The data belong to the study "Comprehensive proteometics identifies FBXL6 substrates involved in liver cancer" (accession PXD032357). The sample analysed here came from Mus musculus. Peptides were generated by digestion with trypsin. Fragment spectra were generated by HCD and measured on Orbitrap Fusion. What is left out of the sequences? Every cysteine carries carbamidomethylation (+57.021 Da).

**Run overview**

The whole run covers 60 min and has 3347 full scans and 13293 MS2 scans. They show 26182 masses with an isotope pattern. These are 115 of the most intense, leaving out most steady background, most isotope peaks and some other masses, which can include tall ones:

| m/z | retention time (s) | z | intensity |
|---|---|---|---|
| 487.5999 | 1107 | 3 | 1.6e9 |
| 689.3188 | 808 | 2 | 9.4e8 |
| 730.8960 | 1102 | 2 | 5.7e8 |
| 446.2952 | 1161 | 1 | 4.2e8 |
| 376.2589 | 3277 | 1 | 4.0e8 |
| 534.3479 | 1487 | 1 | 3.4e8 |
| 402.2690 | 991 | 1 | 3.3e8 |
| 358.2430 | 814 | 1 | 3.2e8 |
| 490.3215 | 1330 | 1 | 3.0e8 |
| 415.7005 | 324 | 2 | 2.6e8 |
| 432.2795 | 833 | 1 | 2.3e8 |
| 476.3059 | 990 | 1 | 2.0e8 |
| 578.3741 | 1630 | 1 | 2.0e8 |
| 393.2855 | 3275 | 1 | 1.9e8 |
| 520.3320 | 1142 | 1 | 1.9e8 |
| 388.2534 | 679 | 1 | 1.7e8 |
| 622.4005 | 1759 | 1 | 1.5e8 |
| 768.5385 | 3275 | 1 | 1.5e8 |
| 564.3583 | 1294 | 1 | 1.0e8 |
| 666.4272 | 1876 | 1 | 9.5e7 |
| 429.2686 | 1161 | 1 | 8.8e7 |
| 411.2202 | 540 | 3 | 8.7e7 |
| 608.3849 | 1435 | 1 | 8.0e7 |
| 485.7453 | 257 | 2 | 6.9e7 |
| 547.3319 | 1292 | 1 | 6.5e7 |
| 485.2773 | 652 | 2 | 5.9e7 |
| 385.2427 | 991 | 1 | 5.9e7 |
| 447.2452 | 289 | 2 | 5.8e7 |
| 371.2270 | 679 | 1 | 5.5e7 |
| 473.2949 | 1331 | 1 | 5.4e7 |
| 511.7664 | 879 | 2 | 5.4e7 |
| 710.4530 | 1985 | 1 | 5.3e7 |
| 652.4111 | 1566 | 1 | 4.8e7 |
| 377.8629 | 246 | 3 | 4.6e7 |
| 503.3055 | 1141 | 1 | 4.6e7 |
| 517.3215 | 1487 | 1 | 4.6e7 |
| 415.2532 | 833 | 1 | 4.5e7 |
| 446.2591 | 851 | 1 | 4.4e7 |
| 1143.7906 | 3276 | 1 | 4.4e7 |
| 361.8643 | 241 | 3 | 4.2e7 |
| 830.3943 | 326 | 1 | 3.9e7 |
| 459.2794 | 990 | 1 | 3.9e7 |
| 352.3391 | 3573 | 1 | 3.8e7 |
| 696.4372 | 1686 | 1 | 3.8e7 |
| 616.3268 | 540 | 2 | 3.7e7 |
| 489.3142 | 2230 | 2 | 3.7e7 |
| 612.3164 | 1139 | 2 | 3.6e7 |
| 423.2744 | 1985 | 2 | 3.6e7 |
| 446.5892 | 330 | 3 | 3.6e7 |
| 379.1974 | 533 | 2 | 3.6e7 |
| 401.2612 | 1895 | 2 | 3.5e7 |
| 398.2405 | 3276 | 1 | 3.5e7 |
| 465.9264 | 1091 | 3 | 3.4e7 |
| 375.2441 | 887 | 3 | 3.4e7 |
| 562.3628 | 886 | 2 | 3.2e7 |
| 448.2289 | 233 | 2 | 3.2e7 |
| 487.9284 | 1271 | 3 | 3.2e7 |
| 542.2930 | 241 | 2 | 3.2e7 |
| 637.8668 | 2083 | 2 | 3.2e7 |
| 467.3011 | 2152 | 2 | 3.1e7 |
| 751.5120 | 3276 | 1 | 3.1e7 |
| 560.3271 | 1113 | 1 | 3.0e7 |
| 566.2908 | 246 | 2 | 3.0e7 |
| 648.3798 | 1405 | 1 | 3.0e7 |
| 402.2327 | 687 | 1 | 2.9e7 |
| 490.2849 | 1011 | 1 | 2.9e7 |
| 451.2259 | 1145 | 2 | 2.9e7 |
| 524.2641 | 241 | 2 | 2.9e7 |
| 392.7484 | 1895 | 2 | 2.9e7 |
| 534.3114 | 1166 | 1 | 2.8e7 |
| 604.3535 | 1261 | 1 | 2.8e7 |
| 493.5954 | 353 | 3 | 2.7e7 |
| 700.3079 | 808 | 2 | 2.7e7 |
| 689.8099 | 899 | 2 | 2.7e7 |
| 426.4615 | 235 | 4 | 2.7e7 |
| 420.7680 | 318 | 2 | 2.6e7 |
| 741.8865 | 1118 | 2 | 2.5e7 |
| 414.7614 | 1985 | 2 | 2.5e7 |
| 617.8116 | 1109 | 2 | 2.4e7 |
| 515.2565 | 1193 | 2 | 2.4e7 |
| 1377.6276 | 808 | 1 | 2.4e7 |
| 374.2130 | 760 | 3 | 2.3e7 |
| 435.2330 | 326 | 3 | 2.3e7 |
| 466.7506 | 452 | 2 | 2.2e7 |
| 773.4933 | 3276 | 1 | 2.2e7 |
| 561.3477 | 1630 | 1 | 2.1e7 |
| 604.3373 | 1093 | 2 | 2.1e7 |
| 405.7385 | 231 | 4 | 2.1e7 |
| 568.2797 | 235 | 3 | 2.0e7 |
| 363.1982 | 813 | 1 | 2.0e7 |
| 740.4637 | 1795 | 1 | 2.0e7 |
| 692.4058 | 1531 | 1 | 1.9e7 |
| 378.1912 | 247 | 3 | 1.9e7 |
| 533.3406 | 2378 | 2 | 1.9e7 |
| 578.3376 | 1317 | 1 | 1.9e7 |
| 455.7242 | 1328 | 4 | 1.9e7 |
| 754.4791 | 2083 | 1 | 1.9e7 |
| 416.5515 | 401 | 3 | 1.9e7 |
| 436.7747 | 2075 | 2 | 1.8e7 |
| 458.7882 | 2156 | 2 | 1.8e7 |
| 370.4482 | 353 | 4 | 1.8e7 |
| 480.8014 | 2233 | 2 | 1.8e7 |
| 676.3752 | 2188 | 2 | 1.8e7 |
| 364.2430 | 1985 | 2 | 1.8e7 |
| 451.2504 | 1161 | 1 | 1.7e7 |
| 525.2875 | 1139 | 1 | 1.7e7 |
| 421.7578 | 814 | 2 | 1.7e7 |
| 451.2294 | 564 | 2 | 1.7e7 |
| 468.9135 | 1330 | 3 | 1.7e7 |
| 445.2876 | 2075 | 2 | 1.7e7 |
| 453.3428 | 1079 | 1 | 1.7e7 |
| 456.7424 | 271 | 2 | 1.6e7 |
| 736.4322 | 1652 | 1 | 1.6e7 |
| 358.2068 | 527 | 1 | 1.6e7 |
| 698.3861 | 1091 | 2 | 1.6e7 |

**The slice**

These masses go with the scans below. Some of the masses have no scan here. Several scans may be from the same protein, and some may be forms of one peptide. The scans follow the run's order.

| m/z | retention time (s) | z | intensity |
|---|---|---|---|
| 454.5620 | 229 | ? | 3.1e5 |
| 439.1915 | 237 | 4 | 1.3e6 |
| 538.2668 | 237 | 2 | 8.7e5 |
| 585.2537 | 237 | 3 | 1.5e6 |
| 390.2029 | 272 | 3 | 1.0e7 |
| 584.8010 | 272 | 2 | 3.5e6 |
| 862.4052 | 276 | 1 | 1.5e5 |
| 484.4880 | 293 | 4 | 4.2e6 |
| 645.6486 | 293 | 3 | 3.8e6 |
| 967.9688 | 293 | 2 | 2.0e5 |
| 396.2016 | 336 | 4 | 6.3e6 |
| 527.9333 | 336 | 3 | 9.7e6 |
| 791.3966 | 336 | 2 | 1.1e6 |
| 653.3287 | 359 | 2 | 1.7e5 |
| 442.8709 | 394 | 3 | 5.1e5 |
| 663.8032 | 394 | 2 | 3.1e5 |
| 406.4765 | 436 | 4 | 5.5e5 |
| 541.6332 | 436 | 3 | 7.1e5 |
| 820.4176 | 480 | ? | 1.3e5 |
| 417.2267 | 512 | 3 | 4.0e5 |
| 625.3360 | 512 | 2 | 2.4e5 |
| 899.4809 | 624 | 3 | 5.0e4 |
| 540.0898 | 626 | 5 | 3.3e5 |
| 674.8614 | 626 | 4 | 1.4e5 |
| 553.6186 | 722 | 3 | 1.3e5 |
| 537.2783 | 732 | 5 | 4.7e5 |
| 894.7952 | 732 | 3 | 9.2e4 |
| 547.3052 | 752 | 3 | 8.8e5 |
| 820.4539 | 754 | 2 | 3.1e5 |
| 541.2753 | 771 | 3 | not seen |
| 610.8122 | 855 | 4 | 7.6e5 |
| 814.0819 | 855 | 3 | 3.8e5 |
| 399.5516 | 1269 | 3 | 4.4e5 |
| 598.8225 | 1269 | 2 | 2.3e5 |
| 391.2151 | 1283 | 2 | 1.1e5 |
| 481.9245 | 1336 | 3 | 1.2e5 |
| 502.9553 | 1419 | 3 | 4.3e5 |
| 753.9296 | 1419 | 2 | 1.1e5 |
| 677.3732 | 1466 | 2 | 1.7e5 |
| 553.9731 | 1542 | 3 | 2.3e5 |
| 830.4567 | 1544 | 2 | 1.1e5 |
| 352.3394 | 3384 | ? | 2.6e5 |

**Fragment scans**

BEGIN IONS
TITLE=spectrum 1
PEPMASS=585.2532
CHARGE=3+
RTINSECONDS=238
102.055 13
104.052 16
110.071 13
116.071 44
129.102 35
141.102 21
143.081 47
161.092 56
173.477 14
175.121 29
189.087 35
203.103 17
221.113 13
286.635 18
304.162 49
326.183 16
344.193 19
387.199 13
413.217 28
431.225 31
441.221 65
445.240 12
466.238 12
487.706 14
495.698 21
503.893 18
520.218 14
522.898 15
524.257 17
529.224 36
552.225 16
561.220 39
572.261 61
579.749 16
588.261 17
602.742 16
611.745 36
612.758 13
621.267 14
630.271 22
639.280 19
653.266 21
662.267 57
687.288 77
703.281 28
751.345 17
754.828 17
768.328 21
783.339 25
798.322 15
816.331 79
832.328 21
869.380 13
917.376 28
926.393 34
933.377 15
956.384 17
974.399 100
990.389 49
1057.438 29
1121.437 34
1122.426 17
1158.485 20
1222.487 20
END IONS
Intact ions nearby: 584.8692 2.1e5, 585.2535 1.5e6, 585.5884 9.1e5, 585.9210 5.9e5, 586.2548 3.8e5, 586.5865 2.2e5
Plausible peptides:
1. STK[GG]TTM[Oxidation]GTEDMHER (0.99)
From: Solute carrier organic anion transporter family member 2B1 (Slco2b1, Q8BXB6)
Assigned peaks: immonium E (102.055); immonium M (104.052); immonium H (110.071); a2 (161.092); y1 (175.121); b2 (189.087); internal TT (203.103); y3^2 (221.113); y4^2 (286.635); y2 (304.162); internal TK[GG]-H2O (326.183); internal TK[GG] (344.193); b3-H2O (413.217); b3 (431.225); y3 (441.221); internal TK[GG]T (445.240); y8^2 (487.706); y9-CH4SO^2 (529.224); y9^2 (561.220); y4 (572.261); y10-CH4SO^2 (579.749); y10-H2O^2 (602.742); y10^2 (611.745); y11-CH4SO^2 (630.271); y11-H2O^2 (653.266); y11^2 (662.267); y5 (687.288); y12^2 (783.339); y6-H2O (798.322); y6 (816.331); y7 (917.376); y8-H2O (956.384); y8 (974.399); y9-CH4SO (1057.438); y9 (1121.437); y10-CH4SO (1158.485); y10 (1222.487)

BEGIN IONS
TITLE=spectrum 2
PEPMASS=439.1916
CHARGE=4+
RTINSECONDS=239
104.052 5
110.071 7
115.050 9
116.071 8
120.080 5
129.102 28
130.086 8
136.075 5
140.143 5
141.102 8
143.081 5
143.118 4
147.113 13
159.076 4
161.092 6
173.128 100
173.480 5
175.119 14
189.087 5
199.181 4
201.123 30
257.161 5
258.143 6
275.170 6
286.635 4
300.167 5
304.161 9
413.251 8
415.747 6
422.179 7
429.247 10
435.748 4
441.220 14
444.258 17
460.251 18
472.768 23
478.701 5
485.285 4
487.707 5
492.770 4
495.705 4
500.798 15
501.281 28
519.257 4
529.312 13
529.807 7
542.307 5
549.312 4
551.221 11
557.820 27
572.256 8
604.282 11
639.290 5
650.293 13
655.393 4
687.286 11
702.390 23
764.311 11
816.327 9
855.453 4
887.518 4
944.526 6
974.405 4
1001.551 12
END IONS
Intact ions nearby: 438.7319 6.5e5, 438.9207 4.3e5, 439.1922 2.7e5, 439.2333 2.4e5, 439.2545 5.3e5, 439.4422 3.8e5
Same neutral mass as scan 1, at another charge and at about the same time. Recurring here: that scan's y2, y3, y4, y4^2, y5, y6, y8 and y8^2.
Plausible peptides:
1. STK[GG]TTM[Oxidation]GTEDMHER (0.99)
From: Solute carrier organic anion transporter family member 2B1 (Slco2b1, Q8BXB6)
Assigned peaks: immonium M (104.052); immonium H (110.071); a2 (161.092); y1 (175.119); b2 (189.087); y4^2 (286.635); y2 (304.161); y3 (441.220); y8-H2O^2 (478.701); y8^2 (487.707); y4 (572.256); y5 (687.286); y6 (816.327); y8 (974.405)

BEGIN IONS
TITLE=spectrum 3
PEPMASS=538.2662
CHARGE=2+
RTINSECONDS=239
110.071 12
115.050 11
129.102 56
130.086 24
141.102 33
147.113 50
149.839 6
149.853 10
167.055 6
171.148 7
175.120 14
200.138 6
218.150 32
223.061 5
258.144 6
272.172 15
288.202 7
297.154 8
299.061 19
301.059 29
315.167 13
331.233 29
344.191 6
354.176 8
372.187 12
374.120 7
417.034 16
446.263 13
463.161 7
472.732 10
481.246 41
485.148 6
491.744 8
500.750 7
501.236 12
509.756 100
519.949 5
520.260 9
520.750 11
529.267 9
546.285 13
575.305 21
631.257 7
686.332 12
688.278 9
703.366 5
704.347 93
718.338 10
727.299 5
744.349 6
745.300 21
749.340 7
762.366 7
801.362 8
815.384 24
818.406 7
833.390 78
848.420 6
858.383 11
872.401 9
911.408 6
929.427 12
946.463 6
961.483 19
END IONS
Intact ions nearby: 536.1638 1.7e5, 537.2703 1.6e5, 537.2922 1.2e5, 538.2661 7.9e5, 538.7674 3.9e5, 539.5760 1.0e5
Plausible peptides:
1. K[GG]EEEDLAK (0.99)
From: Signal transducing adapter molecule 1 (Stam, P70297)
Assigned peaks: y1-H2O (129.102); y1-NH3 (130.086); y1 (147.113); y2-H2O (200.138); y2 (218.150); y3 (331.233); a2 (344.191); b2-H2O (354.176); b2 (372.187); internal EED (374.120); y4 (446.263); precursor-H2O^2 (529.267); y5 (575.305); y6-H2O (686.332); y6 (704.347); b5 (745.300); y7-H2O (815.384); y7 (833.390); b6 (858.383); b7-H2O (911.408); b7 (929.427)

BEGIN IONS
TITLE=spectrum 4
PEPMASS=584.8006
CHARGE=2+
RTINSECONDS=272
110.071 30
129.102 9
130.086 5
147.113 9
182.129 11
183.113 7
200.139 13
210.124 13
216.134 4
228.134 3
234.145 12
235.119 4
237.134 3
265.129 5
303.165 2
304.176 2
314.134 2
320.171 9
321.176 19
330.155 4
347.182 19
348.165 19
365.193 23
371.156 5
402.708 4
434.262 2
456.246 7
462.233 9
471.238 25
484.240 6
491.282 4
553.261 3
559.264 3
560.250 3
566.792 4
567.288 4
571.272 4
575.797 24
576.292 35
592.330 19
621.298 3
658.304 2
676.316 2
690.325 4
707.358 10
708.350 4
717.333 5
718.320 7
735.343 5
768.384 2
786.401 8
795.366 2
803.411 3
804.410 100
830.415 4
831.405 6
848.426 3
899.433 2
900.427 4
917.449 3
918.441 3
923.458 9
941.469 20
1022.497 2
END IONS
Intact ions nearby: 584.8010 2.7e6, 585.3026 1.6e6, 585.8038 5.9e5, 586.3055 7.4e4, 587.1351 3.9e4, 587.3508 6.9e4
Plausible peptides:
1. QVHPDTGISSK (0.99)
From: Histone H2B type 1-C/E/G (H2bc4, Q6ZWY9) (or a close relative)
Assigned peaks: immonium H (110.071); y1-H2O (129.102); y1-NH3 (130.086); y1 (147.113); a2 (200.139); b2-H2O (210.124); y2-H2O (216.134); b2 (228.134); y2 (234.145); internal HP (235.119); internal VH (237.134); y3-H2O (303.165); internal PDT (314.134); y3 (321.176); b3-H2O (347.182); b3-NH3 (348.165); b3 (365.193); internal PDTG (371.156); y8^2 (402.708); y4 (434.262); y9-H2O^2 (462.233); y9^2 (471.238); internal PDTGI (484.240); y5 (491.282); b5-H2O (559.264); b5-NH3 (560.250); internal PDTGIS (571.272); precursor-H2O^2 (575.797); precursor-NH3^2 (576.292); y6 (592.330); y7-NH3 (690.325); y7 (707.358); b7-H2O (717.333); b7-NH3 (718.320); b7 (735.343); y8-H2O (786.401); y8 (804.410); b8-H2O (830.415); b8-NH3 (831.405); b8 (848.426); b9-H2O (917.449); y9-H2O (923.458); y9 (941.469); b10 (1022.497)

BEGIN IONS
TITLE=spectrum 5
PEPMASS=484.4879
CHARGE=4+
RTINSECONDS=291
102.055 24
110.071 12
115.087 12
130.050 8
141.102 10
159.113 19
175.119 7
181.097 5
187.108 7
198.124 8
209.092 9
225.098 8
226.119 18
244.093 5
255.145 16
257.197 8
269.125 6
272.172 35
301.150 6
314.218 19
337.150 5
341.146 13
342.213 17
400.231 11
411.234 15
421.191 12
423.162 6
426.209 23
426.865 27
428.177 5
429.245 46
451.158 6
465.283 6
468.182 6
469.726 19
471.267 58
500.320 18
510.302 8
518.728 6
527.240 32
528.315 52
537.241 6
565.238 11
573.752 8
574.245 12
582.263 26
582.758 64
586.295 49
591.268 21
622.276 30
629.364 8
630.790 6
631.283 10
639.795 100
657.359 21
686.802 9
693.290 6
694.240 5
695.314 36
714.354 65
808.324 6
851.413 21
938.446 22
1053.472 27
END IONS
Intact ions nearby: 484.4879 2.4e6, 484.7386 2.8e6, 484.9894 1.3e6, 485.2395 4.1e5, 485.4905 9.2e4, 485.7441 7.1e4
Plausible peptides:
1. K[GG]VSVEPQDSHQDAQPR (0.99)
From: Solute carrier organic anion transporter family member 2B1 (Slco2b1, Q8BXB6)
Assigned peaks: immonium E (102.055); immonium H (110.071); internal VS-CO (159.113); y1 (175.119); internal VS (187.108); internal PQ-CO (198.124); internal SH (225.098); internal PQ (226.119); internal QD (244.093); y2-NH3 (255.145); y2 (272.172); a2 (314.218); internal PQD (341.146); b2 (342.213); y3 (400.231); b3-H2O (411.234); y7^2 (426.209); y11^3 (426.865); internal PQDS (428.177); b3 (429.245); internal QDSH (468.182); y8^2 (469.726); y4 (471.267); a4 (500.320); b4-H2O (510.302); y9-NH3^2 (518.728); y9^2 (527.240); b4 (528.315); internal PQDSH (565.238); y10-H2O^2 (582.263); y10-NH3^2 (582.758); y5 (586.295); y10^2 (591.268); a5 (629.364); y11-H2O^2 (630.790); y11-NH3^2 (631.283); y11^2 (639.795); b5 (657.359); internal PQDSHQ (693.290); y12-H2O^2 (695.314); y6 (714.354); y7 (851.413); y8 (938.446); y9 (1053.472)

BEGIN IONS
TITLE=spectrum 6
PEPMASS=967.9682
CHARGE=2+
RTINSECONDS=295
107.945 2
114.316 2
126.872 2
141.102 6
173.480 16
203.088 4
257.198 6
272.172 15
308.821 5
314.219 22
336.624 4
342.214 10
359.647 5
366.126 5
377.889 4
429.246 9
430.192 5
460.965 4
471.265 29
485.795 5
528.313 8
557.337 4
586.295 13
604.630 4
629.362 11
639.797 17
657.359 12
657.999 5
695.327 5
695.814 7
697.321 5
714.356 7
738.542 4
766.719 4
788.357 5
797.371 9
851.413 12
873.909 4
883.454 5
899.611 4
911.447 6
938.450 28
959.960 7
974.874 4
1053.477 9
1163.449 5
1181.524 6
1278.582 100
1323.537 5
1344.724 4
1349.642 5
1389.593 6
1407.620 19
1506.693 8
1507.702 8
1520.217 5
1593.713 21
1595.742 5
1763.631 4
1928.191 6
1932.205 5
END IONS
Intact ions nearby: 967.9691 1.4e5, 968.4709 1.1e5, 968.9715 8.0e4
The same neutral mass as scan 5, at another charge and at about the same time. Shared peaks include scan 5's y2, y4, y5, y6, y7, y8, y9 and y11^2.
Plausible peptides:
1. K[GG]VSVEPQDSHQDAQPR (0.99)
From: Solute carrier organic anion transporter family member 2B1 (Slco2b1, Q8BXB6)
Assigned peaks: y2 (272.172); a2 (314.219); b2 (342.214); b3 (429.246); y4 (471.265); b4 (528.313); y5 (586.295); a5 (629.362); y11^2 (639.797); b5 (657.359); y12-NH3^2 (695.814); y6-NH3 (697.321); y6 (714.356); y14-H2O^2 (788.357); y14^2 (797.371); y7 (851.413); y8 (938.450); y9 (1053.477); y10 (1181.524); y11 (1278.582); b11 (1349.642); y12-H2O (1389.593); y12 (1407.620); y13 (1506.693); y13 M+1 (1507.702); y14 (1593.713)

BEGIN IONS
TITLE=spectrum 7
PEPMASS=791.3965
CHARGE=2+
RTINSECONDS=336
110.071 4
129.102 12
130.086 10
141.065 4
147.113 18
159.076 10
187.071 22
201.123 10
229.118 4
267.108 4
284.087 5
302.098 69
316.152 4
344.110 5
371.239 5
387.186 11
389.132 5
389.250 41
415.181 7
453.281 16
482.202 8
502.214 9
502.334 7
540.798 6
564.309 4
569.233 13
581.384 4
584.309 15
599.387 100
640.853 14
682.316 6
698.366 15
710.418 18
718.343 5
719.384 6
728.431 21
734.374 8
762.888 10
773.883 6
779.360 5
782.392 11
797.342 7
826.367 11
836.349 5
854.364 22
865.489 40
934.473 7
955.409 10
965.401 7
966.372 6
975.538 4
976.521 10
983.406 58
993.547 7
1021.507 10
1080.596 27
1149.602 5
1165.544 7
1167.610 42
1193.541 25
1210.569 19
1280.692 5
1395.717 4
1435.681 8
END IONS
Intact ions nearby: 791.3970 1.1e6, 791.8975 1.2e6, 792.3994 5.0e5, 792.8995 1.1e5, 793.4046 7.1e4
Plausible peptides:
1. GEDLSSQHEPLK[GG]K (0.99)
From: Solute carrier organic anion transporter family member 2B1 (Slco2b1, Q8BXB6)
Assigned peaks: immonium H (110.071); y1-H2O (129.102); y1-NH3 (130.086); y1 (147.113); a2 (159.076); b2 (187.071); internal LS (201.123); internal DL (229.118); internal HE (267.108); b3-H2O (284.087); b3 (302.098); internal DLS (316.152); y2-H2O (371.239); a4 (387.186); y2 (389.250); b4 (415.181); internal PLK[GG] (453.281); internal SQHE (482.202); b5 (502.214); y3 (502.334); y8^2 (540.798); y9^2 (584.309); y4 (599.387); y10^2 (640.853); y11^2 (698.366); y5-H2O (710.418); b12^2 (718.343); y5 (728.431); y12^2 (762.888); precursor-H2O^2 (782.392); a8 (826.367); b8-H2O (836.349); b8 (854.364); y6 (865.489); a9 (955.409); b9-H2O (965.401); b9-NH3 (966.372); y7-H2O (975.538); y7-NH3 (976.521); b9 (983.406); y7 (993.547); y9-H2O (1149.602); a11 (1165.544); y9 (1167.610); b11 (1193.541); y10 (1280.692); y11 (1395.717); b12 (1435.681)

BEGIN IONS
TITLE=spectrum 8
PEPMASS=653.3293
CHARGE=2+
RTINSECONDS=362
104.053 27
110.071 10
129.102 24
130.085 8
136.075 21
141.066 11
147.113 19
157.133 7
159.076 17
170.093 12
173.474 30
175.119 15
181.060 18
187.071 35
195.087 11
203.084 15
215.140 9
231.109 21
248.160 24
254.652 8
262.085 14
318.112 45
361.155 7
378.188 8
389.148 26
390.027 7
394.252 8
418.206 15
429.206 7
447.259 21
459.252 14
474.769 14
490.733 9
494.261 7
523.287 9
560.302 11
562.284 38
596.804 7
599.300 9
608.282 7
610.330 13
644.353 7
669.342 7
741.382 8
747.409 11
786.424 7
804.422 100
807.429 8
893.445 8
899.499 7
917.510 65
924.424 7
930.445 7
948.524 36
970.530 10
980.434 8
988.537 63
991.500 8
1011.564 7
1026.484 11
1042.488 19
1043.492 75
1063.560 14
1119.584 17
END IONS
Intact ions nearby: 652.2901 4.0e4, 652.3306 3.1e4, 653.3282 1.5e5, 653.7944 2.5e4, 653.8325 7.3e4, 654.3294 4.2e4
Plausible peptides:
1. GEMAIK[GG]DAQTK (0.99)
From: Keratin, type II cytoskeletal 8 (Krt8, P11679) (or a close relative)
Assigned peaks: immonium M (104.053); y1-H2O (129.102); y1-NH3 (130.085); y1 (147.113); a2 (159.076); b2 (187.071); internal MA (203.084); y2 (248.160); b3 (318.112); a4 (361.155); b4 (389.148); internal K[GG]DA (429.206); y4 (447.259); y7^2 (459.252); y9^2 (560.302); y5 (562.284); y6-H2O (786.424); y6 (804.422); y7-H2O (899.499); y7 (917.510); b8 (930.445); y8-H2O (970.530); y8 (988.537); y9 (1119.584)

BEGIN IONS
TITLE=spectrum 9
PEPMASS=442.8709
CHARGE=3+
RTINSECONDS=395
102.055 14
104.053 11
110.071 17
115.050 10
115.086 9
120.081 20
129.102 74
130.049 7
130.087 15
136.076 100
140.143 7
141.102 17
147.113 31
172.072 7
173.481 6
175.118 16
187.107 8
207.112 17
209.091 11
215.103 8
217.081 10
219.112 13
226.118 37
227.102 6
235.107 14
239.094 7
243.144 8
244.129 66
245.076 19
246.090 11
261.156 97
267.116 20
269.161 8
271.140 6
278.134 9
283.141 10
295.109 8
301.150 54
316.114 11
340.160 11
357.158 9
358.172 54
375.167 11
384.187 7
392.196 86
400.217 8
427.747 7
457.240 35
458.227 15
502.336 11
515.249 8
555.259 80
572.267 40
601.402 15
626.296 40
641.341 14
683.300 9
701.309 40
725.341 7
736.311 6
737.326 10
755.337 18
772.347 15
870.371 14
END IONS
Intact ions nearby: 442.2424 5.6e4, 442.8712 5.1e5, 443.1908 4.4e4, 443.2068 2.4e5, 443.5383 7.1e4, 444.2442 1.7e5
Plausible peptides:
1. K[GG]DVDEAYMNK (0.99)
From: Keratin, type II cytoskeletal 8 (Krt8, P11679) (or a close relative)
Assigned peaks: immonium E (102.055); immonium M (104.053); y1-H2O (129.102); y1-NH3 (130.087); immonium Y (136.076); y1 (147.113); internal DV-CO (187.107); internal AY-CO (207.112); internal DV (215.103); internal DE-CO (217.081); internal AY (235.107); y2-H2O (243.144); y2-NH3 (244.129); internal DE (245.076); internal MN (246.090); y2 (261.156); internal YM-CO (267.116); y4^2 (278.134); internal YM (295.109); internal DEA (316.114); b2-H2O (340.160); b2 (358.172); y3-NH3 (375.167); y3 (392.196); b3 (457.240); y4 (555.259); b4 (572.267); y5 (626.296); b5-H2O (683.300); b5 (701.309); y6-H2O (737.326); y6 (755.337); b6 (772.347); y7 (870.371)

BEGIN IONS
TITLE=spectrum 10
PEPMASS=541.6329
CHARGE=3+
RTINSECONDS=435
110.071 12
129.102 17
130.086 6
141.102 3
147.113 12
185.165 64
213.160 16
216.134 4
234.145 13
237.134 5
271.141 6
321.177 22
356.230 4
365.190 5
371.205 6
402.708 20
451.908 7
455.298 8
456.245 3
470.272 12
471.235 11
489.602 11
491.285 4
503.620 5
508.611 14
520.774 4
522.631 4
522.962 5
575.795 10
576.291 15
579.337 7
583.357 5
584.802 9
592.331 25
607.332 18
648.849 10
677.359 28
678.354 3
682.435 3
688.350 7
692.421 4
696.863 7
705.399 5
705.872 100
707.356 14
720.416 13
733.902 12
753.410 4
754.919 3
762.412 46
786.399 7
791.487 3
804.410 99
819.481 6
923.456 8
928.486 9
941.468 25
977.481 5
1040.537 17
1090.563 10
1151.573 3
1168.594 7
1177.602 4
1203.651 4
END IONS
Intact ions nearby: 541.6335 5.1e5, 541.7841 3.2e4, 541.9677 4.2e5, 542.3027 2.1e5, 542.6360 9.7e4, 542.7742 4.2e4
Relative to scan 4, the neutral mass is about 454.29 Da heavier. Shared peaks include scan 4's y3, y5, y6, y7, y8, y8^2, y9 and y9^2. Shifted by that mass: scan 4's b3 to 819.481 (b6 here).
Plausible peptides:
1. VLK[GG]QVHPDTGISSK (0.99)
From: Histone H2B type 1-C/E/G (H2bc4, Q6ZWY9) (or a close relative)
Assigned peaks: immonium H (110.071); y1-H2O (129.102); y1-NH3 (130.086); y1 (147.113); a2 (185.165); b2 (213.160); y2-H2O (216.134); y2 (234.145); internal VH (237.134); y3 (321.177); internal LK[GG] (356.230); internal QVH (365.190); internal K[GG]Q (371.205); y8^2 (402.708); b3 (455.298); internal K[GG]QV (470.272); y9^2 (471.235); y5 (491.285); y13^3 (508.611); y10^2 (520.774); y11-H2O^2 (575.795); y11-NH3^2 (576.291); b4 (583.357); y11^2 (584.802); y6 (592.331); internal K[GG]QVH (607.332); y12-H2O^2 (696.863); y12^2 (705.872); y7 (707.356); y13-H2O^2 (753.410); y13^2 (762.412); y8-H2O (786.399); a6 (791.487); y8 (804.410); b6 (819.481); y9-H2O (923.456); y9 (941.468); y10 (1040.537); y11-NH3 (1151.573); y11 (1168.594)

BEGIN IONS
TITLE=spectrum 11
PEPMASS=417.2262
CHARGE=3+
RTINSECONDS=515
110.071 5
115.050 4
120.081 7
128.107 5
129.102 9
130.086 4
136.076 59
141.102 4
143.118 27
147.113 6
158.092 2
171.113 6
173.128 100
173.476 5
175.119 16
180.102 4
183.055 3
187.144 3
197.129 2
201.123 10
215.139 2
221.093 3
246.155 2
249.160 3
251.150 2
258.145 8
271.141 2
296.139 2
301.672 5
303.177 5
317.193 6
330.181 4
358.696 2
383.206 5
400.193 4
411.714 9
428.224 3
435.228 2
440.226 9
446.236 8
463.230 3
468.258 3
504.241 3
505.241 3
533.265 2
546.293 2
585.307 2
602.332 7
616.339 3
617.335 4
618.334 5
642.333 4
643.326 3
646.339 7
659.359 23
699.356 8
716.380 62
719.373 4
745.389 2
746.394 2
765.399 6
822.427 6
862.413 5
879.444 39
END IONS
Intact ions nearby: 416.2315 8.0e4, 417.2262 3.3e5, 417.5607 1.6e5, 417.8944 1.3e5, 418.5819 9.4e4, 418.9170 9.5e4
Plausible peptides:
1. SLGLYGK[GG]NQR (0.99)
From: Glutathione S-transferase P 1 (Gstp1, P19157) (or a close relative)
Assigned peaks: immonium Y (136.076); internal LG-CO (143.118); y1-NH3 (158.092); internal LG (171.113); a2 (173.128); y1 (175.119); b2 (201.123); internal YG (221.093); b3 (258.145); y2 (303.177); y4^2 (330.181); y5^2 (358.696); y3-NH3 (400.193); y6^2 (440.226); internal YGK[GG] (463.230); y4-NH3 (642.333); y4 (659.359); y5-NH3 (699.356); y5 (716.380); y6-NH3 (862.413); y6 (879.444)

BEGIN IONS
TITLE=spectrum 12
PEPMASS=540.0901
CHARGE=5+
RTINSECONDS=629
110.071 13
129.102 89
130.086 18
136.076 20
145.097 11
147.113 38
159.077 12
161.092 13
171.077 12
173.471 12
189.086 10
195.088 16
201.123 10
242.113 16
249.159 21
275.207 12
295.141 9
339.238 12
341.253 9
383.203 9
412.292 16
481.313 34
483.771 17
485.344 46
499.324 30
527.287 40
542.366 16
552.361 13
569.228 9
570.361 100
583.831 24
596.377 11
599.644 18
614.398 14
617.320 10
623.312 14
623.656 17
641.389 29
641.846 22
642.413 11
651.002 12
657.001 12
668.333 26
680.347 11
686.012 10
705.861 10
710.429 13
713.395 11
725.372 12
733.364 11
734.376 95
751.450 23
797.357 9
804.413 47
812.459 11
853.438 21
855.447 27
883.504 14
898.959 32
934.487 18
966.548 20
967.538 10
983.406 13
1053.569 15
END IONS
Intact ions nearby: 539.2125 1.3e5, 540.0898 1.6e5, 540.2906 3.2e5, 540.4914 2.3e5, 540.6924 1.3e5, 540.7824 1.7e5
Plausible peptides:
1. KVLASAASTASK[GG]GEDLSSQHEPLKK (0.99)
From: Solute carrier organic anion transporter family member 2B1 (Slco2b1, Q8BXB6)
Assigned peaks: immonium H (110.071); y1-H2O (129.102); y1-NH3 (130.086); y1 (147.113); internal AS (159.077); internal ST-CO (161.092); internal ST-H2O (171.077); internal ST (189.086); internal LS (201.123); y2 (275.207); internal PLK (339.238); b3 (341.253); b4 (412.292); b5-H2O (481.313); y8^2 (483.771); y4 (485.344); b5 (499.324); y9^2 (527.287); a6 (542.366); b6-H2O (552.361); b6 (570.361); y10^2 (583.831); y5-H2O (596.377); y15^3 (599.644); y5 (614.398); y16^3 (623.312); b7 (641.389); y17^3 (657.001); y18^3 (686.012); y12^2 (705.861); b8-H2O (710.429); y13-H2O^2 (725.372); y20^3 (733.364); y13^2 (734.376); y6 (751.450); b9-NH3 (812.459); y14^2 (855.447); b10-NH3 (883.504); y15^2 (898.959); y16^2 (934.487); y8 (966.548); y9 (1053.569)

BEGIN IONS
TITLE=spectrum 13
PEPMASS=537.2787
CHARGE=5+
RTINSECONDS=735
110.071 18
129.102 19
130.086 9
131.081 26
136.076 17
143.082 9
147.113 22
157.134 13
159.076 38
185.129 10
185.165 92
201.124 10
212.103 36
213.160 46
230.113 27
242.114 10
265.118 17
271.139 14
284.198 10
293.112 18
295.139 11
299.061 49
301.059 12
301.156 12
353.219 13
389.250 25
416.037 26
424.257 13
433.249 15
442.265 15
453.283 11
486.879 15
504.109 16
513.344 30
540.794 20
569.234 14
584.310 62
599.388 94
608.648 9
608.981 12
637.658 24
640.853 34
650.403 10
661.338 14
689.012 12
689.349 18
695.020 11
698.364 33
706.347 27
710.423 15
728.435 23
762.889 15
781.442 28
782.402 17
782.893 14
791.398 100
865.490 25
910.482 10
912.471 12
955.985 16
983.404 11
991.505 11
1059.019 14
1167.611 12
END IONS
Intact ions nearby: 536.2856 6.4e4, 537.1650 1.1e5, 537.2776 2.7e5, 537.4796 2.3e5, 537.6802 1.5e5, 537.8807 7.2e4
Compared with scan 7, this peptide measures about 1100.58 Da heavier. Recurring here: scan 7's y5, y6, y8^2, y9, y9^2, y10^2, y11^2 and y12^2.
Plausible peptides:
1. VLASAASTASK[GG]GEDLSSQHEPLK[GG]K (0.90)
From: Solute carrier organic anion transporter family member 2B1 (Slco2b1, Q8BXB6)
Assigned peaks: immonium H (110.071); y1-H2O (129.102); y1-NH3 (130.086); internal AS-CO (131.081); internal AA (143.082); y1 (147.113); internal LA-CO (157.134); internal AS (159.076); internal LA (185.129); a2 (185.165); internal LS (201.124); internal ASA-H2O (212.103); b2 (213.160); internal ASA (230.113); b3 (284.198); b4-H2O (353.219); y2 (389.250); b5-H2O (424.257); y6^2 (433.249); b5 (442.265); internal PLK[GG] (453.283); y8^2 (540.794); y9^2 (584.310); y4 (599.388); y14^3 (608.648); y14^3 M+1 (608.981); y15^3 (637.658); y10^2 (640.853); y16^3 (661.338); y17^3 (695.020); y11^2 (698.364); y5-H2O (710.423); y5 (728.435); y12^2 (762.889); y13-H2O^2 (782.402); y13-NH3^2 (782.893); y13^2 (791.398); y6 (865.490); y14^2 (912.471); y15^2 (955.985); y16^2 (991.505); y9 (1167.611)

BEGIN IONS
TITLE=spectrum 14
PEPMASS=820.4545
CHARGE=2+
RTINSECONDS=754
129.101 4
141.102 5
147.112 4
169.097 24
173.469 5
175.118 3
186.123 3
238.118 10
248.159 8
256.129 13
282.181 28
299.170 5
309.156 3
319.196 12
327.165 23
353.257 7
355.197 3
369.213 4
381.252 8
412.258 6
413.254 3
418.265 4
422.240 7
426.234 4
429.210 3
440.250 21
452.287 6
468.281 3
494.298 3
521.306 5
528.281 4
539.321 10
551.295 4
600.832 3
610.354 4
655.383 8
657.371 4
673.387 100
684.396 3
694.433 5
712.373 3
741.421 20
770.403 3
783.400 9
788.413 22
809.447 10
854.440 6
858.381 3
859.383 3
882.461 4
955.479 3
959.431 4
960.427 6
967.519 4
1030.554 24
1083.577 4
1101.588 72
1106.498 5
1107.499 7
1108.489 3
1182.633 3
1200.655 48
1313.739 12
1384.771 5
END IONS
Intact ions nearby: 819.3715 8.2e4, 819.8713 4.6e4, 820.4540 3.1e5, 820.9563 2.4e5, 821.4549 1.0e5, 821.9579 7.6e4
Plausible peptides:
1. ASPALVAK[GG]DPGTVATK (0.99)
From: Signal transducing adapter molecule 1 (Stam, P70297)
Assigned peaks: y1-H2O (129.101); internal PA-CO (141.102); y1 (147.112); internal PA (169.097); b3-H2O (238.118); y2 (248.159); b3 (256.129); internal PAL (282.181); a4 (299.170); b4-H2O (309.156); y3 (319.196); b4 (327.165); internal PGTV (355.197); internal SPAL (369.213); internal PALV (381.252); y4 (418.265); b5-H2O (422.240); internal PGTVA (426.234); internal AK[GG]D (429.210); b5 (440.250); internal PALVA (452.287); b6-H2O (521.306); internal VAK[GG]D (528.281); b6 (539.321); y10^2 (551.295); y11^2 (600.832); b7 (610.354); y7-H2O (655.383); y12^2 (657.371); y7 (673.387); y14^2 (741.421); y8-H2O (770.403); y8 (788.413); b9 (967.519); y9 (1030.554); y10-H2O (1083.577); y10 (1101.588); y11 (1200.655); y12 (1313.739); y13 (1384.771)

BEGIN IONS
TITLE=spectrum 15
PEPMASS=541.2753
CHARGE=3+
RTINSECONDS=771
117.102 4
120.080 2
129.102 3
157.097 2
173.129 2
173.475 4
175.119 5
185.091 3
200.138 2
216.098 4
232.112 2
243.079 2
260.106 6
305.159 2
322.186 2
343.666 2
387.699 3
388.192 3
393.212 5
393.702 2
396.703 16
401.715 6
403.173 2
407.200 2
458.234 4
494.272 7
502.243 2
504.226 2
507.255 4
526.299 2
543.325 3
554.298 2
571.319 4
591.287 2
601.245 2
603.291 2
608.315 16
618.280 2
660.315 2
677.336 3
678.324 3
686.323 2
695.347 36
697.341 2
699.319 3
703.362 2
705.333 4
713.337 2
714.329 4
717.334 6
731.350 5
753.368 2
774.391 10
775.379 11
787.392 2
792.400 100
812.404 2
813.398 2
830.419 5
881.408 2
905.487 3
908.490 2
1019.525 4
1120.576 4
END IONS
Plausible peptides:
1. VCK[GG]TNLPSNTAFR (0.99)
From: Aldehyde oxidase 3 (Aox3, G3X982)
Assigned peaks: immonium F (120.080); internal PS-CO (157.097); y1 (175.119); internal PS (185.091); internal TN (216.098); a2 (232.112); b2 (260.106); y2-NH3 (305.159); y2 (322.186); y7-H2O^2 (387.699); y7-NH3^2 (388.192); y7^2 (396.703); internal CK[GG] (403.173); b6-NH3^2 (407.200); internal K[GG]TN (458.234); y4 (494.272); b3 (502.243); internal CK[GG]T (504.226); internal K[GG]TNL (571.319); y5-NH3 (591.287); b4 (603.291); y5 (608.315); y6-H2O (677.336); y6-NH3 (678.324); y6 (695.347); b5-H2O (699.319); b5 (717.334); y12-NH3^2 (753.368); y7-H2O (774.391); y7-NH3 (775.379); y7 (792.400); b6-H2O (812.404); b6-NH3 (813.398); b6 (830.419); y8 (905.487); y9 (1019.525); y10 (1120.576)

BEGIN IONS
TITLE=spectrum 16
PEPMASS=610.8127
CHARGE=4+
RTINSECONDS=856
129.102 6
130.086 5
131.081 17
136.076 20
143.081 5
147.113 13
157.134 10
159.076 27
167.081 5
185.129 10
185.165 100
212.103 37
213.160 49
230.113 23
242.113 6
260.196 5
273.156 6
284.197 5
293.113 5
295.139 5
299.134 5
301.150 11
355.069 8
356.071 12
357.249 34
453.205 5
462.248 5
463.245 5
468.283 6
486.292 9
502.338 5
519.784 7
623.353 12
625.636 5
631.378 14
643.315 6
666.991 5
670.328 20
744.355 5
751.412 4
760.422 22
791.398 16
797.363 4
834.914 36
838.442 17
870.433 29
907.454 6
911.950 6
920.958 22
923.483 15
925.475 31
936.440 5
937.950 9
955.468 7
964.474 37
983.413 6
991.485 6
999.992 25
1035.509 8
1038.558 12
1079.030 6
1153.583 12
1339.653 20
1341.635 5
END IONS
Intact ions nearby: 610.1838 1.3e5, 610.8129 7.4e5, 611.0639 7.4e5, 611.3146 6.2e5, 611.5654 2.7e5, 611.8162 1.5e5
Against scan 13, the neutral mass is about 242.14 Da lighter. Shared peaks include scan 13's b2, b3 and y1. Moved by the same mass, divided by the ion's charge: that scan's y4 to 357.249 (y3 here), y5 to 486.292 (y4 here), y6 to 623.353 (y5 here), y9 to 925.475 (y8 here), y9^2 to 463.245 (y8^2 here).
Plausible peptides:
1. VLASAASTASK[GG]GEDLSSQHEPLK (0.99)
From: Solute carrier organic anion transporter family member 2B1 (Slco2b1, Q8BXB6)
Assigned peaks: y1-H2O (129.102); y1-NH3 (130.086); internal AS-CO (131.081); internal AA (143.081); y1 (147.113); internal LA-CO (157.134); internal AS (159.076); internal LA (185.129); a2 (185.165); internal ASA-H2O (212.103); b2 (213.160); internal ASA (230.113); y2 (260.196); b3 (284.197); internal ASAA (301.150); y3 (357.249); y8^2 (463.245); y4-H2O (468.283); y4 (486.292); y9^2 (519.784); y5 (623.353); y17^3 (643.315); y18^3 (666.991); y12^2 (670.328); y6 (751.412); y13^2 (791.398); y14^2 (834.914); y7 (838.442); y15^2 (870.433); y8-H2O (907.454); y16-H2O^2 (911.950); y16^2 (920.958); y8 (925.475); y17-H2O^2 (955.468); y17^2 (964.474); y18-NH3^2 (991.485); y18^2 (999.992); y19^2 (1035.509); y9 (1038.558); y20^2 (1079.030); y10 (1153.583); y12 (1339.653)

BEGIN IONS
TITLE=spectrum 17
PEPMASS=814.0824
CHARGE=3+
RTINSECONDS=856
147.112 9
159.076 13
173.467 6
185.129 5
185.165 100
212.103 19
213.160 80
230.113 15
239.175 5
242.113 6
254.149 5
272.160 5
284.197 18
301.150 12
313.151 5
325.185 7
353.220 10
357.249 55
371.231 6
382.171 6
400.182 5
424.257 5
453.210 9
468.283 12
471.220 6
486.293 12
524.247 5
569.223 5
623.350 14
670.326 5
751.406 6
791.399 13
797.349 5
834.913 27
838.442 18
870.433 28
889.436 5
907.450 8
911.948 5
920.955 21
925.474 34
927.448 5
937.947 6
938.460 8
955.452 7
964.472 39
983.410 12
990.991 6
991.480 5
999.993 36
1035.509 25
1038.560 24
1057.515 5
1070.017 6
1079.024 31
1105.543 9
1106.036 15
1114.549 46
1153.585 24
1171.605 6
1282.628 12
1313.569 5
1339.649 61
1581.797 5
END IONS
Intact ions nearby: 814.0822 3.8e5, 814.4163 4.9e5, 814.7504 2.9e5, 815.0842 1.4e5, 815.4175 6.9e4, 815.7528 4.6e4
The same neutral mass as scan 16, in a different charge state and at about the same time. Shared peaks include scan 16's y13^2, y14^2, y15^2, y16^2, y17^2, y18^2, y19^2 and y20^2.
Plausible peptides:
1. VLASAASTASK[GG]GEDLSSQHEPLK (0.99)
From: Solute carrier organic anion transporter family member 2B1 (Slco2b1, Q8BXB6)
Assigned peaks: y1 (147.112); internal AS (159.076); internal LA (185.129); a2 (185.165); internal ASA-H2O (212.103); b2 (213.160); internal ASA (230.113); internal LAS-H2O (254.149); internal LAS (272.160); b3 (284.197); internal ASAA (301.150); b4-H2O (353.220); y3 (357.249); b4 (371.231); b5-H2O (424.257); y4-H2O (468.283); y4 (486.293); y5 (623.350); y12^2 (670.326); y6 (751.406); y13^2 (791.399); y14^2 (834.913); y7 (838.442); y15^2 (870.433); y16-H2O^2 (911.948); y16^2 (920.955); y8 (925.474); y17^2 (964.472); y18-H2O^2 (990.991); y18-NH3^2 (991.480); y18^2 (999.993); y19^2 (1035.509); y9 (1038.560); y20-H2O^2 (1070.017); y20^2 (1079.024); y21-H2O^2 (1105.543); y21-NH3^2 (1106.036); y21^2 (1114.549); y10 (1153.585); y11 (1282.628); y12 (1339.649); y13 (1581.797)

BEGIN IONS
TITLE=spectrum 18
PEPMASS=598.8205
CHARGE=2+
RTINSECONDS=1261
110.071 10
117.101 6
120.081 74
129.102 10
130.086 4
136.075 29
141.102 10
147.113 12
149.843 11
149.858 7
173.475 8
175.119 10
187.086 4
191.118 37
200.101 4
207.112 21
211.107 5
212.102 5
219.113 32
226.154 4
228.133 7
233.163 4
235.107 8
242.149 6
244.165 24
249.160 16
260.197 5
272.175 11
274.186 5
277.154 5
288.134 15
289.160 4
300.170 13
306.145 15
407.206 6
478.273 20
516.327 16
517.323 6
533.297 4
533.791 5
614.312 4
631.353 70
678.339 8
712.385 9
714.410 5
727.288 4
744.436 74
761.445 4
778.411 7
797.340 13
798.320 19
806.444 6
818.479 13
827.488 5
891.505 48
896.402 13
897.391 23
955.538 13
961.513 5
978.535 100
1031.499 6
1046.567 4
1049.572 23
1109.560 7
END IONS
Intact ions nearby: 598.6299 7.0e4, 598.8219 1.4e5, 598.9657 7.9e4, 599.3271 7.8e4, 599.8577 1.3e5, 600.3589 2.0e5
Plausible peptides:
1. FASFIDK[GG]VR (0.90)
From: Keratin, type II cytoskeletal 8 (Krt8, P11679) (or a close relative)
Assigned peaks: immonium F (120.081); y1 (175.119); a2 (191.118); internal SF-CO (207.112); b2 (219.113); internal SF (235.107); y2 (274.186); b3-H2O (288.134); b3 (306.145); y3 (516.327); y4 (631.353); y5 (744.436); y6 (891.505); y7-NH3 (961.513); y7 (978.535); y8 (1049.572)

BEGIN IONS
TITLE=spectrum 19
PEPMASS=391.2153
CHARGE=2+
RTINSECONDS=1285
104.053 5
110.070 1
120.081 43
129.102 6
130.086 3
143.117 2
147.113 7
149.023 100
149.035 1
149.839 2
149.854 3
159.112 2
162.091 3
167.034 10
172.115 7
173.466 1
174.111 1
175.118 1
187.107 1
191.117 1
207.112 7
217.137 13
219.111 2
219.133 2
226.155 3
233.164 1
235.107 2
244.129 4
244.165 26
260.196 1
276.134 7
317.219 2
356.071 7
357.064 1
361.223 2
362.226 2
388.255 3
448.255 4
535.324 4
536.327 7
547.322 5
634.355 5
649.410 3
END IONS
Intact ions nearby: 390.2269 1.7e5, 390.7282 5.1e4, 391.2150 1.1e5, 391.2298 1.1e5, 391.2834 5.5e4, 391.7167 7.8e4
Plausible peptides:
1. FSVGFPK (0.90)
From: Aldehyde oxidase 3 (Aox3, G3X982)
Assigned peaks: immonium F (120.081); y1-H2O (129.102); y1-NH3 (130.086); y1 (147.113); a2 (207.112); y2-H2O (226.155); b2 (235.107); internal SVG (244.129); y2 (244.165); y4 (448.255); y5 (547.322); y6 (634.355)

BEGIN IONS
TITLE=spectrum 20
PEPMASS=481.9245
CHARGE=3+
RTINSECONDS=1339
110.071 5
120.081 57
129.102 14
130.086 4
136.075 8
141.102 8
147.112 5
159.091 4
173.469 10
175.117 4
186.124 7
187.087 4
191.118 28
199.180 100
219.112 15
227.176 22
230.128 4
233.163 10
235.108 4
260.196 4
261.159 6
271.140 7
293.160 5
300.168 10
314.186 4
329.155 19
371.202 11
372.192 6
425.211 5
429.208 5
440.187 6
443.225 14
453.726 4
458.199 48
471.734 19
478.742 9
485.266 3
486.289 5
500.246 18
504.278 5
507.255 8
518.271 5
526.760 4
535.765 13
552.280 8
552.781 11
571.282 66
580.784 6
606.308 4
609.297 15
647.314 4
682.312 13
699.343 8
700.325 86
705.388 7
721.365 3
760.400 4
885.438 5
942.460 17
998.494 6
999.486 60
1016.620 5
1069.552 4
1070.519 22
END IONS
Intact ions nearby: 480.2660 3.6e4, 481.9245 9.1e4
Plausible peptides:
1. K[GG]GDKTPGSGGANLK (0.75)
2. KGDKTPGSGGANLK[GG] (0.15)
From: C-type natriuretic peptide (Nppc, Q61839)
Assigned peaks (top candidate): y1-H2O (129.102); y1-NH3 (130.086); y1 (147.112); y2 (260.196); b2 (300.168); b6^2 (371.202); b8^2 (443.225); b9^2 (471.734); y5-NH3 (485.266); b10^2 (500.246); b11-H2O^2 (526.760); b11^2 (535.765); b8 (885.438); b9 (942.460); b10 (999.486); b11 (1070.519)

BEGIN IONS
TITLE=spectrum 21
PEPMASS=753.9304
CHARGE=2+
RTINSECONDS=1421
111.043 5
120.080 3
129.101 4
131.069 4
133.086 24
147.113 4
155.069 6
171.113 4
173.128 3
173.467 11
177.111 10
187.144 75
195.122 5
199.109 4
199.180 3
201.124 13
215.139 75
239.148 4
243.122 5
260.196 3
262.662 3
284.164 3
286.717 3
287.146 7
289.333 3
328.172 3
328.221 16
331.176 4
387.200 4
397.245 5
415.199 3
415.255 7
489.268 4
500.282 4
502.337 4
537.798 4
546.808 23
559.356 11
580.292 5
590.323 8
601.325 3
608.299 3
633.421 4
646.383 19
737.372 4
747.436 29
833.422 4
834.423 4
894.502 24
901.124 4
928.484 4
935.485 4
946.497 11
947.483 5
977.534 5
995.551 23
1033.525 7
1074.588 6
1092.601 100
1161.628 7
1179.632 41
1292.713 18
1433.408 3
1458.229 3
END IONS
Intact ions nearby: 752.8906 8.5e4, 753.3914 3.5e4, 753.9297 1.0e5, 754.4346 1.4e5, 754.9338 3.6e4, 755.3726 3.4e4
Plausible peptides:
1. TLLSPTFTSGK[GG]LK (0.99)
From: Cytochrome P450 3A25 (Cyp3a25, O09158)
Assigned peaks: immonium F (120.080); y1-H2O (129.101); y1 (147.113); internal PT-CO (171.113); internal LS-CO (173.128); a2 (187.144); internal PT (199.109); internal LS (201.124); b2 (215.139); y2 (260.196); b3 (328.221); internal SGK[GG] (387.200); b4-H2O (397.245); b4 (415.255); y8-H2O^2 (489.268); internal SGK[GG]L (500.282); y3 (502.337); y9-H2O^2 (537.798); y9^2 (546.808); y4 (559.356); y10^2 (590.323); y5 (646.383); y6 (747.436); y7 (894.502); y8-H2O (977.534); y8 (995.551); y9-H2O (1074.588); y9 (1092.601); y10-H2O (1161.628); y10 (1179.632); y11 (1292.713)

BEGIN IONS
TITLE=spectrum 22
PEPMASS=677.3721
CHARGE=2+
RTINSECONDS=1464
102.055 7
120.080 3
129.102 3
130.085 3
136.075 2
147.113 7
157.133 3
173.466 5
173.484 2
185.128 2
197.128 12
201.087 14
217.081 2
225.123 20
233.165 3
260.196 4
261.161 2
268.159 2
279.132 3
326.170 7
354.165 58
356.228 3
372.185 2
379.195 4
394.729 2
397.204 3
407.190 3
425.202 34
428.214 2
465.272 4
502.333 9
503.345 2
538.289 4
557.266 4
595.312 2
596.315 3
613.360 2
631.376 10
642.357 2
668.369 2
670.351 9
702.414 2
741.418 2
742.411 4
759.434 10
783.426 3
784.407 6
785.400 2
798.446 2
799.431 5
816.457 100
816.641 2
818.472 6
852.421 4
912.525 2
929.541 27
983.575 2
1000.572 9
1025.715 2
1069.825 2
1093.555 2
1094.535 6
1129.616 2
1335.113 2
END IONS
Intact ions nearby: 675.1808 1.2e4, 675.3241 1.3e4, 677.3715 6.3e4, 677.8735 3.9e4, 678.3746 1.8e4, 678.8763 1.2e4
Plausible peptides:
1. [Gln->pyro-Glu]-QLEALGQEK[GG]LK (0.99)
From: Keratin, type II cytoskeletal 8 (Krt8, P11679) (or a close relative)
Assigned peaks: immonium E (102.055); y1-H2O (129.102); y1-NH3 (130.085); y1 (147.113); internal AL-CO (157.133); internal AL (185.128); a2 (197.128); internal EA (201.087); b2 (225.123); y2 (260.196); a3 (326.170); b3 (354.165); internal K[GG]L (356.228); internal EK[GG] (372.185); a4 (397.204); b4-H2O (407.190); b4 (425.202); internal LGQE (428.214); y7^2 (465.272); y3 (502.333); b5 (538.289); internal GQEK[GG] (557.266); b6 (595.312); y4-H2O (613.360); y4 (631.376); precursor-H2O^2 (668.369); y5-H2O (741.418); y5-NH3 (742.411); y5 (759.434); y6-H2O (798.446); y6-NH3 (799.431); y6 (816.457); y7 (929.541); y8 (1000.572); b9 (1094.535); y9 (1129.616)

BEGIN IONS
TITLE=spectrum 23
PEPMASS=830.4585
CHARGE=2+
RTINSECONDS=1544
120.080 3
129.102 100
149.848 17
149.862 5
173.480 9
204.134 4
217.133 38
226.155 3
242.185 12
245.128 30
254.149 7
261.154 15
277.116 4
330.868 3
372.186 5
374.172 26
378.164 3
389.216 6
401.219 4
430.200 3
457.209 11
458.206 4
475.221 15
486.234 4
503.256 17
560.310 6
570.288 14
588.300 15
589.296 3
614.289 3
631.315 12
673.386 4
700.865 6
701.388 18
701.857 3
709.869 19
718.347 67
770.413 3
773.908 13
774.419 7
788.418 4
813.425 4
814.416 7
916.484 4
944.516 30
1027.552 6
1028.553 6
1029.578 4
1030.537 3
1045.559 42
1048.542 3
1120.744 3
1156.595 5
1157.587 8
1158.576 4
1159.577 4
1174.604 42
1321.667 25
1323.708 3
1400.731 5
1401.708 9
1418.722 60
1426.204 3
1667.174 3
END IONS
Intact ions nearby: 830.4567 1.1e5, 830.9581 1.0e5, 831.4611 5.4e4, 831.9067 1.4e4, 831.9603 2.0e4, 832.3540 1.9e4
Plausible peptides:
1. LKPFETLLSQNQGGK (0.99)
From: Glutathione S-transferase P 1 (Gstp1, P19157) (or a close relative)
Assigned peaks: immonium F (120.080); y1-H2O (129.102); y2 (204.134); internal PF-CO (217.133); internal KP (226.155); b2 (242.185); internal PF (245.128); y3 (261.154); internal FE (277.116); y4-NH3 (372.186); internal PFE (374.172); internal FET (378.164); y4 (389.216); internal PFET (475.221); y5-NH3 (486.234); y5 (503.256); internal PFETL (588.300); y6-NH3 (614.289); y6 (631.315); y13-H2O^2 (700.865); internal PFETLL (701.388); y13^2 (709.869); y7 (718.347); y14^2 (773.908); y8-H2O (813.425); y8-NH3 (814.416); y9 (944.516); y10-H2O (1027.552); y10-H2O M+1 (1028.553); y10 (1045.559); y11-H2O (1156.595); y11-NH3 (1157.587); y11 (1174.604); y12 (1321.667); y13-H2O (1400.731); y13-NH3 (1401.708); y13 (1418.722)

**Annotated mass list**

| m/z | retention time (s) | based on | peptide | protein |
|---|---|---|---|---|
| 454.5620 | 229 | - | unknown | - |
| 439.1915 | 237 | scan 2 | STK[GG]TTM[Oxidation]GTEDMHER | Slco2b1 |
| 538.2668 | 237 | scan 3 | K[GG]EEEDLAK | Stam |
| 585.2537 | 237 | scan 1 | STK[GG]TTM[Oxidation]GTEDMHER | Slco2b1 |
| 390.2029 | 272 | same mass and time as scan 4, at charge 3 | QVHPDTGISSK | H2bc4 (or a close relative) |
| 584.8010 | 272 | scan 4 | QVHPDTGISSK | H2bc4 (or a close relative) |
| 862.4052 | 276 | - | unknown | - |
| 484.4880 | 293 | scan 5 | K[GG]VSVEPQDSHQDAQPR | Slco2b1 |
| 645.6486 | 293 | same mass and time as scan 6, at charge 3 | K[GG]VSVEPQDSHQDAQPR | Slco2b1 |
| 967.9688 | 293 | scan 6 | K[GG]VSVEPQDSHQDAQPR | Slco2b1 |
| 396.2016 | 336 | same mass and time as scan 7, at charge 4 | GEDLSSQHEPLK[GG]K | Slco2b1 |
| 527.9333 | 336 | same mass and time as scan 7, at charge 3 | GEDLSSQHEPLK[GG]K | Slco2b1 |
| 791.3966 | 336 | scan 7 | GEDLSSQHEPLK[GG]K | Slco2b1 |
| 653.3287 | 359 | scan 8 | GEMAIK[GG]DAQTK | Krt8 (or a close relative) |
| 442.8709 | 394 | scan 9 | K[GG]DVDEAYMNK | Krt8 (or a close relative) |
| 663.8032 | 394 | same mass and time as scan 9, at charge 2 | K[GG]DVDEAYMNK | Krt8 (or a close relative) |
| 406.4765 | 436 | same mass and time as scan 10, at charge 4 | VLK[GG]QVHPDTGISSK | H2bc4 (or a close relative) |
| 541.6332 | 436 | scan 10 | VLK[GG]QVHPDTGISSK | H2bc4 (or a close relative) |
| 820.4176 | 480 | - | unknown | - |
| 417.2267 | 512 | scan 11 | SLGLYGK[GG]NQR | Gstp1 (or a close relative) |
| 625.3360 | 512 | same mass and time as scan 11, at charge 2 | SLGLYGK[GG]NQR | Gstp1 (or a close relative) |
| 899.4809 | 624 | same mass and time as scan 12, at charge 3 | KVLASAASTASK[GG]GEDLSSQHEPLKK | Slco2b1 |
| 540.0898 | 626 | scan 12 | KVLASAASTASK[GG]GEDLSSQHEPLKK | Slco2b1 |
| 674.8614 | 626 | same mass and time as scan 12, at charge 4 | KVLASAASTASK[GG]GEDLSSQHEPLKK | Slco2b1 |
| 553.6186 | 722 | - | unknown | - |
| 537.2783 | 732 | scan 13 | VLASAASTASK[GG]GEDLSSQHEPLK[GG]K | Slco2b1 |
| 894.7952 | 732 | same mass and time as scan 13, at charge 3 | VLASAASTASK[GG]GEDLSSQHEPLK[GG]K | Slco2b1 |
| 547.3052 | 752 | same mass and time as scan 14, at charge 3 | ASPALVAK[GG]DPGTVATK | Stam |
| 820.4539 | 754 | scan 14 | ASPALVAK[GG]DPGTVATK | Stam |
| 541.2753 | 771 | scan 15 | VCK[GG]TNLPSNTAFR | Aox3 |
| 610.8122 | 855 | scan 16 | VLASAASTASK[GG]GEDLSSQHEPLK | Slco2b1 |
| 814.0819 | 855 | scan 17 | VLASAASTASK[GG]GEDLSSQHEPLK | Slco2b1 |
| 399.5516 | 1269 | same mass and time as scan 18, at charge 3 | FASFIDK[GG]VR | Krt8 (or a close relative) |
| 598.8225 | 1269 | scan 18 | FASFIDK[GG]VR | Krt8 (or a close relative) |
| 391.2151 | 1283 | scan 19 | FSVGFPK | Aox3 |
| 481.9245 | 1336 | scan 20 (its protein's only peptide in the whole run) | K[GG]GDKTPGSGGANLK (site uncertain) | Nppc (rests on one peptide) |
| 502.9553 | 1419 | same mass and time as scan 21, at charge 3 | TLLSPTFTSGK[GG]LK | Cyp3a25 |
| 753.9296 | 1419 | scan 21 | TLLSPTFTSGK[GG]LK | Cyp3a25 |
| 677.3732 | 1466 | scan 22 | [Gln->pyro-Glu]-QLEALGQEK[GG]LK | Krt8 (or a close relative) |
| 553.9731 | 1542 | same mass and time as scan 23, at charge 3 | LKPFETLLSQNQGGK | Gstp1 (or a close relative) |
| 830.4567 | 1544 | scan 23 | LKPFETLLSQNQGGK | Gstp1 (or a close relative) |
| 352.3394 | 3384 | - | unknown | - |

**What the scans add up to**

- Scans 1, 2, 5, 6, 7, 12, 13, 16 and 17: 6 peptides of Solute carrier organic anion transporter family member 2B1 (Slco2b1, Q8BXB6). These scans cover residues 5-34 and 305-329 of its 683 residues.
- Scans 3 and 14: 2 peptides of Signal transducing adapter molecule 1 (Stam, P70297). These scans cover residues 155-178 of its 548 residues.
- Scans 4 and 10: 2 peptides of Histone H2B type 1-C/E/G (H2bc4, Q6ZWY9). These scans cover residues 45-58 of its 126 residues. Each could also come from a close relative.
- Scans 8, 9, 18 and 22: 4 peptides of Keratin, type II cytoskeletal 8 (Krt8, P11679). These scans cover residues 108-116, 156-166, 204-213 and 348-358 of its 490 residues. 1 of the peptides could also come from a close relative.
- Scans 11 and 23: 2 peptides of Glutathione S-transferase P 1 (Gstp1, P19157). These scans cover residues 76-85 and 127-141 of its 210 residues. Each could also come from a close relative.
- Scans 15 and 19: 2 peptides of Aldehyde oxidase 3 (Aox3, G3X982). These scans cover residues 905-917 and 1010-1016 of its 1335 residues.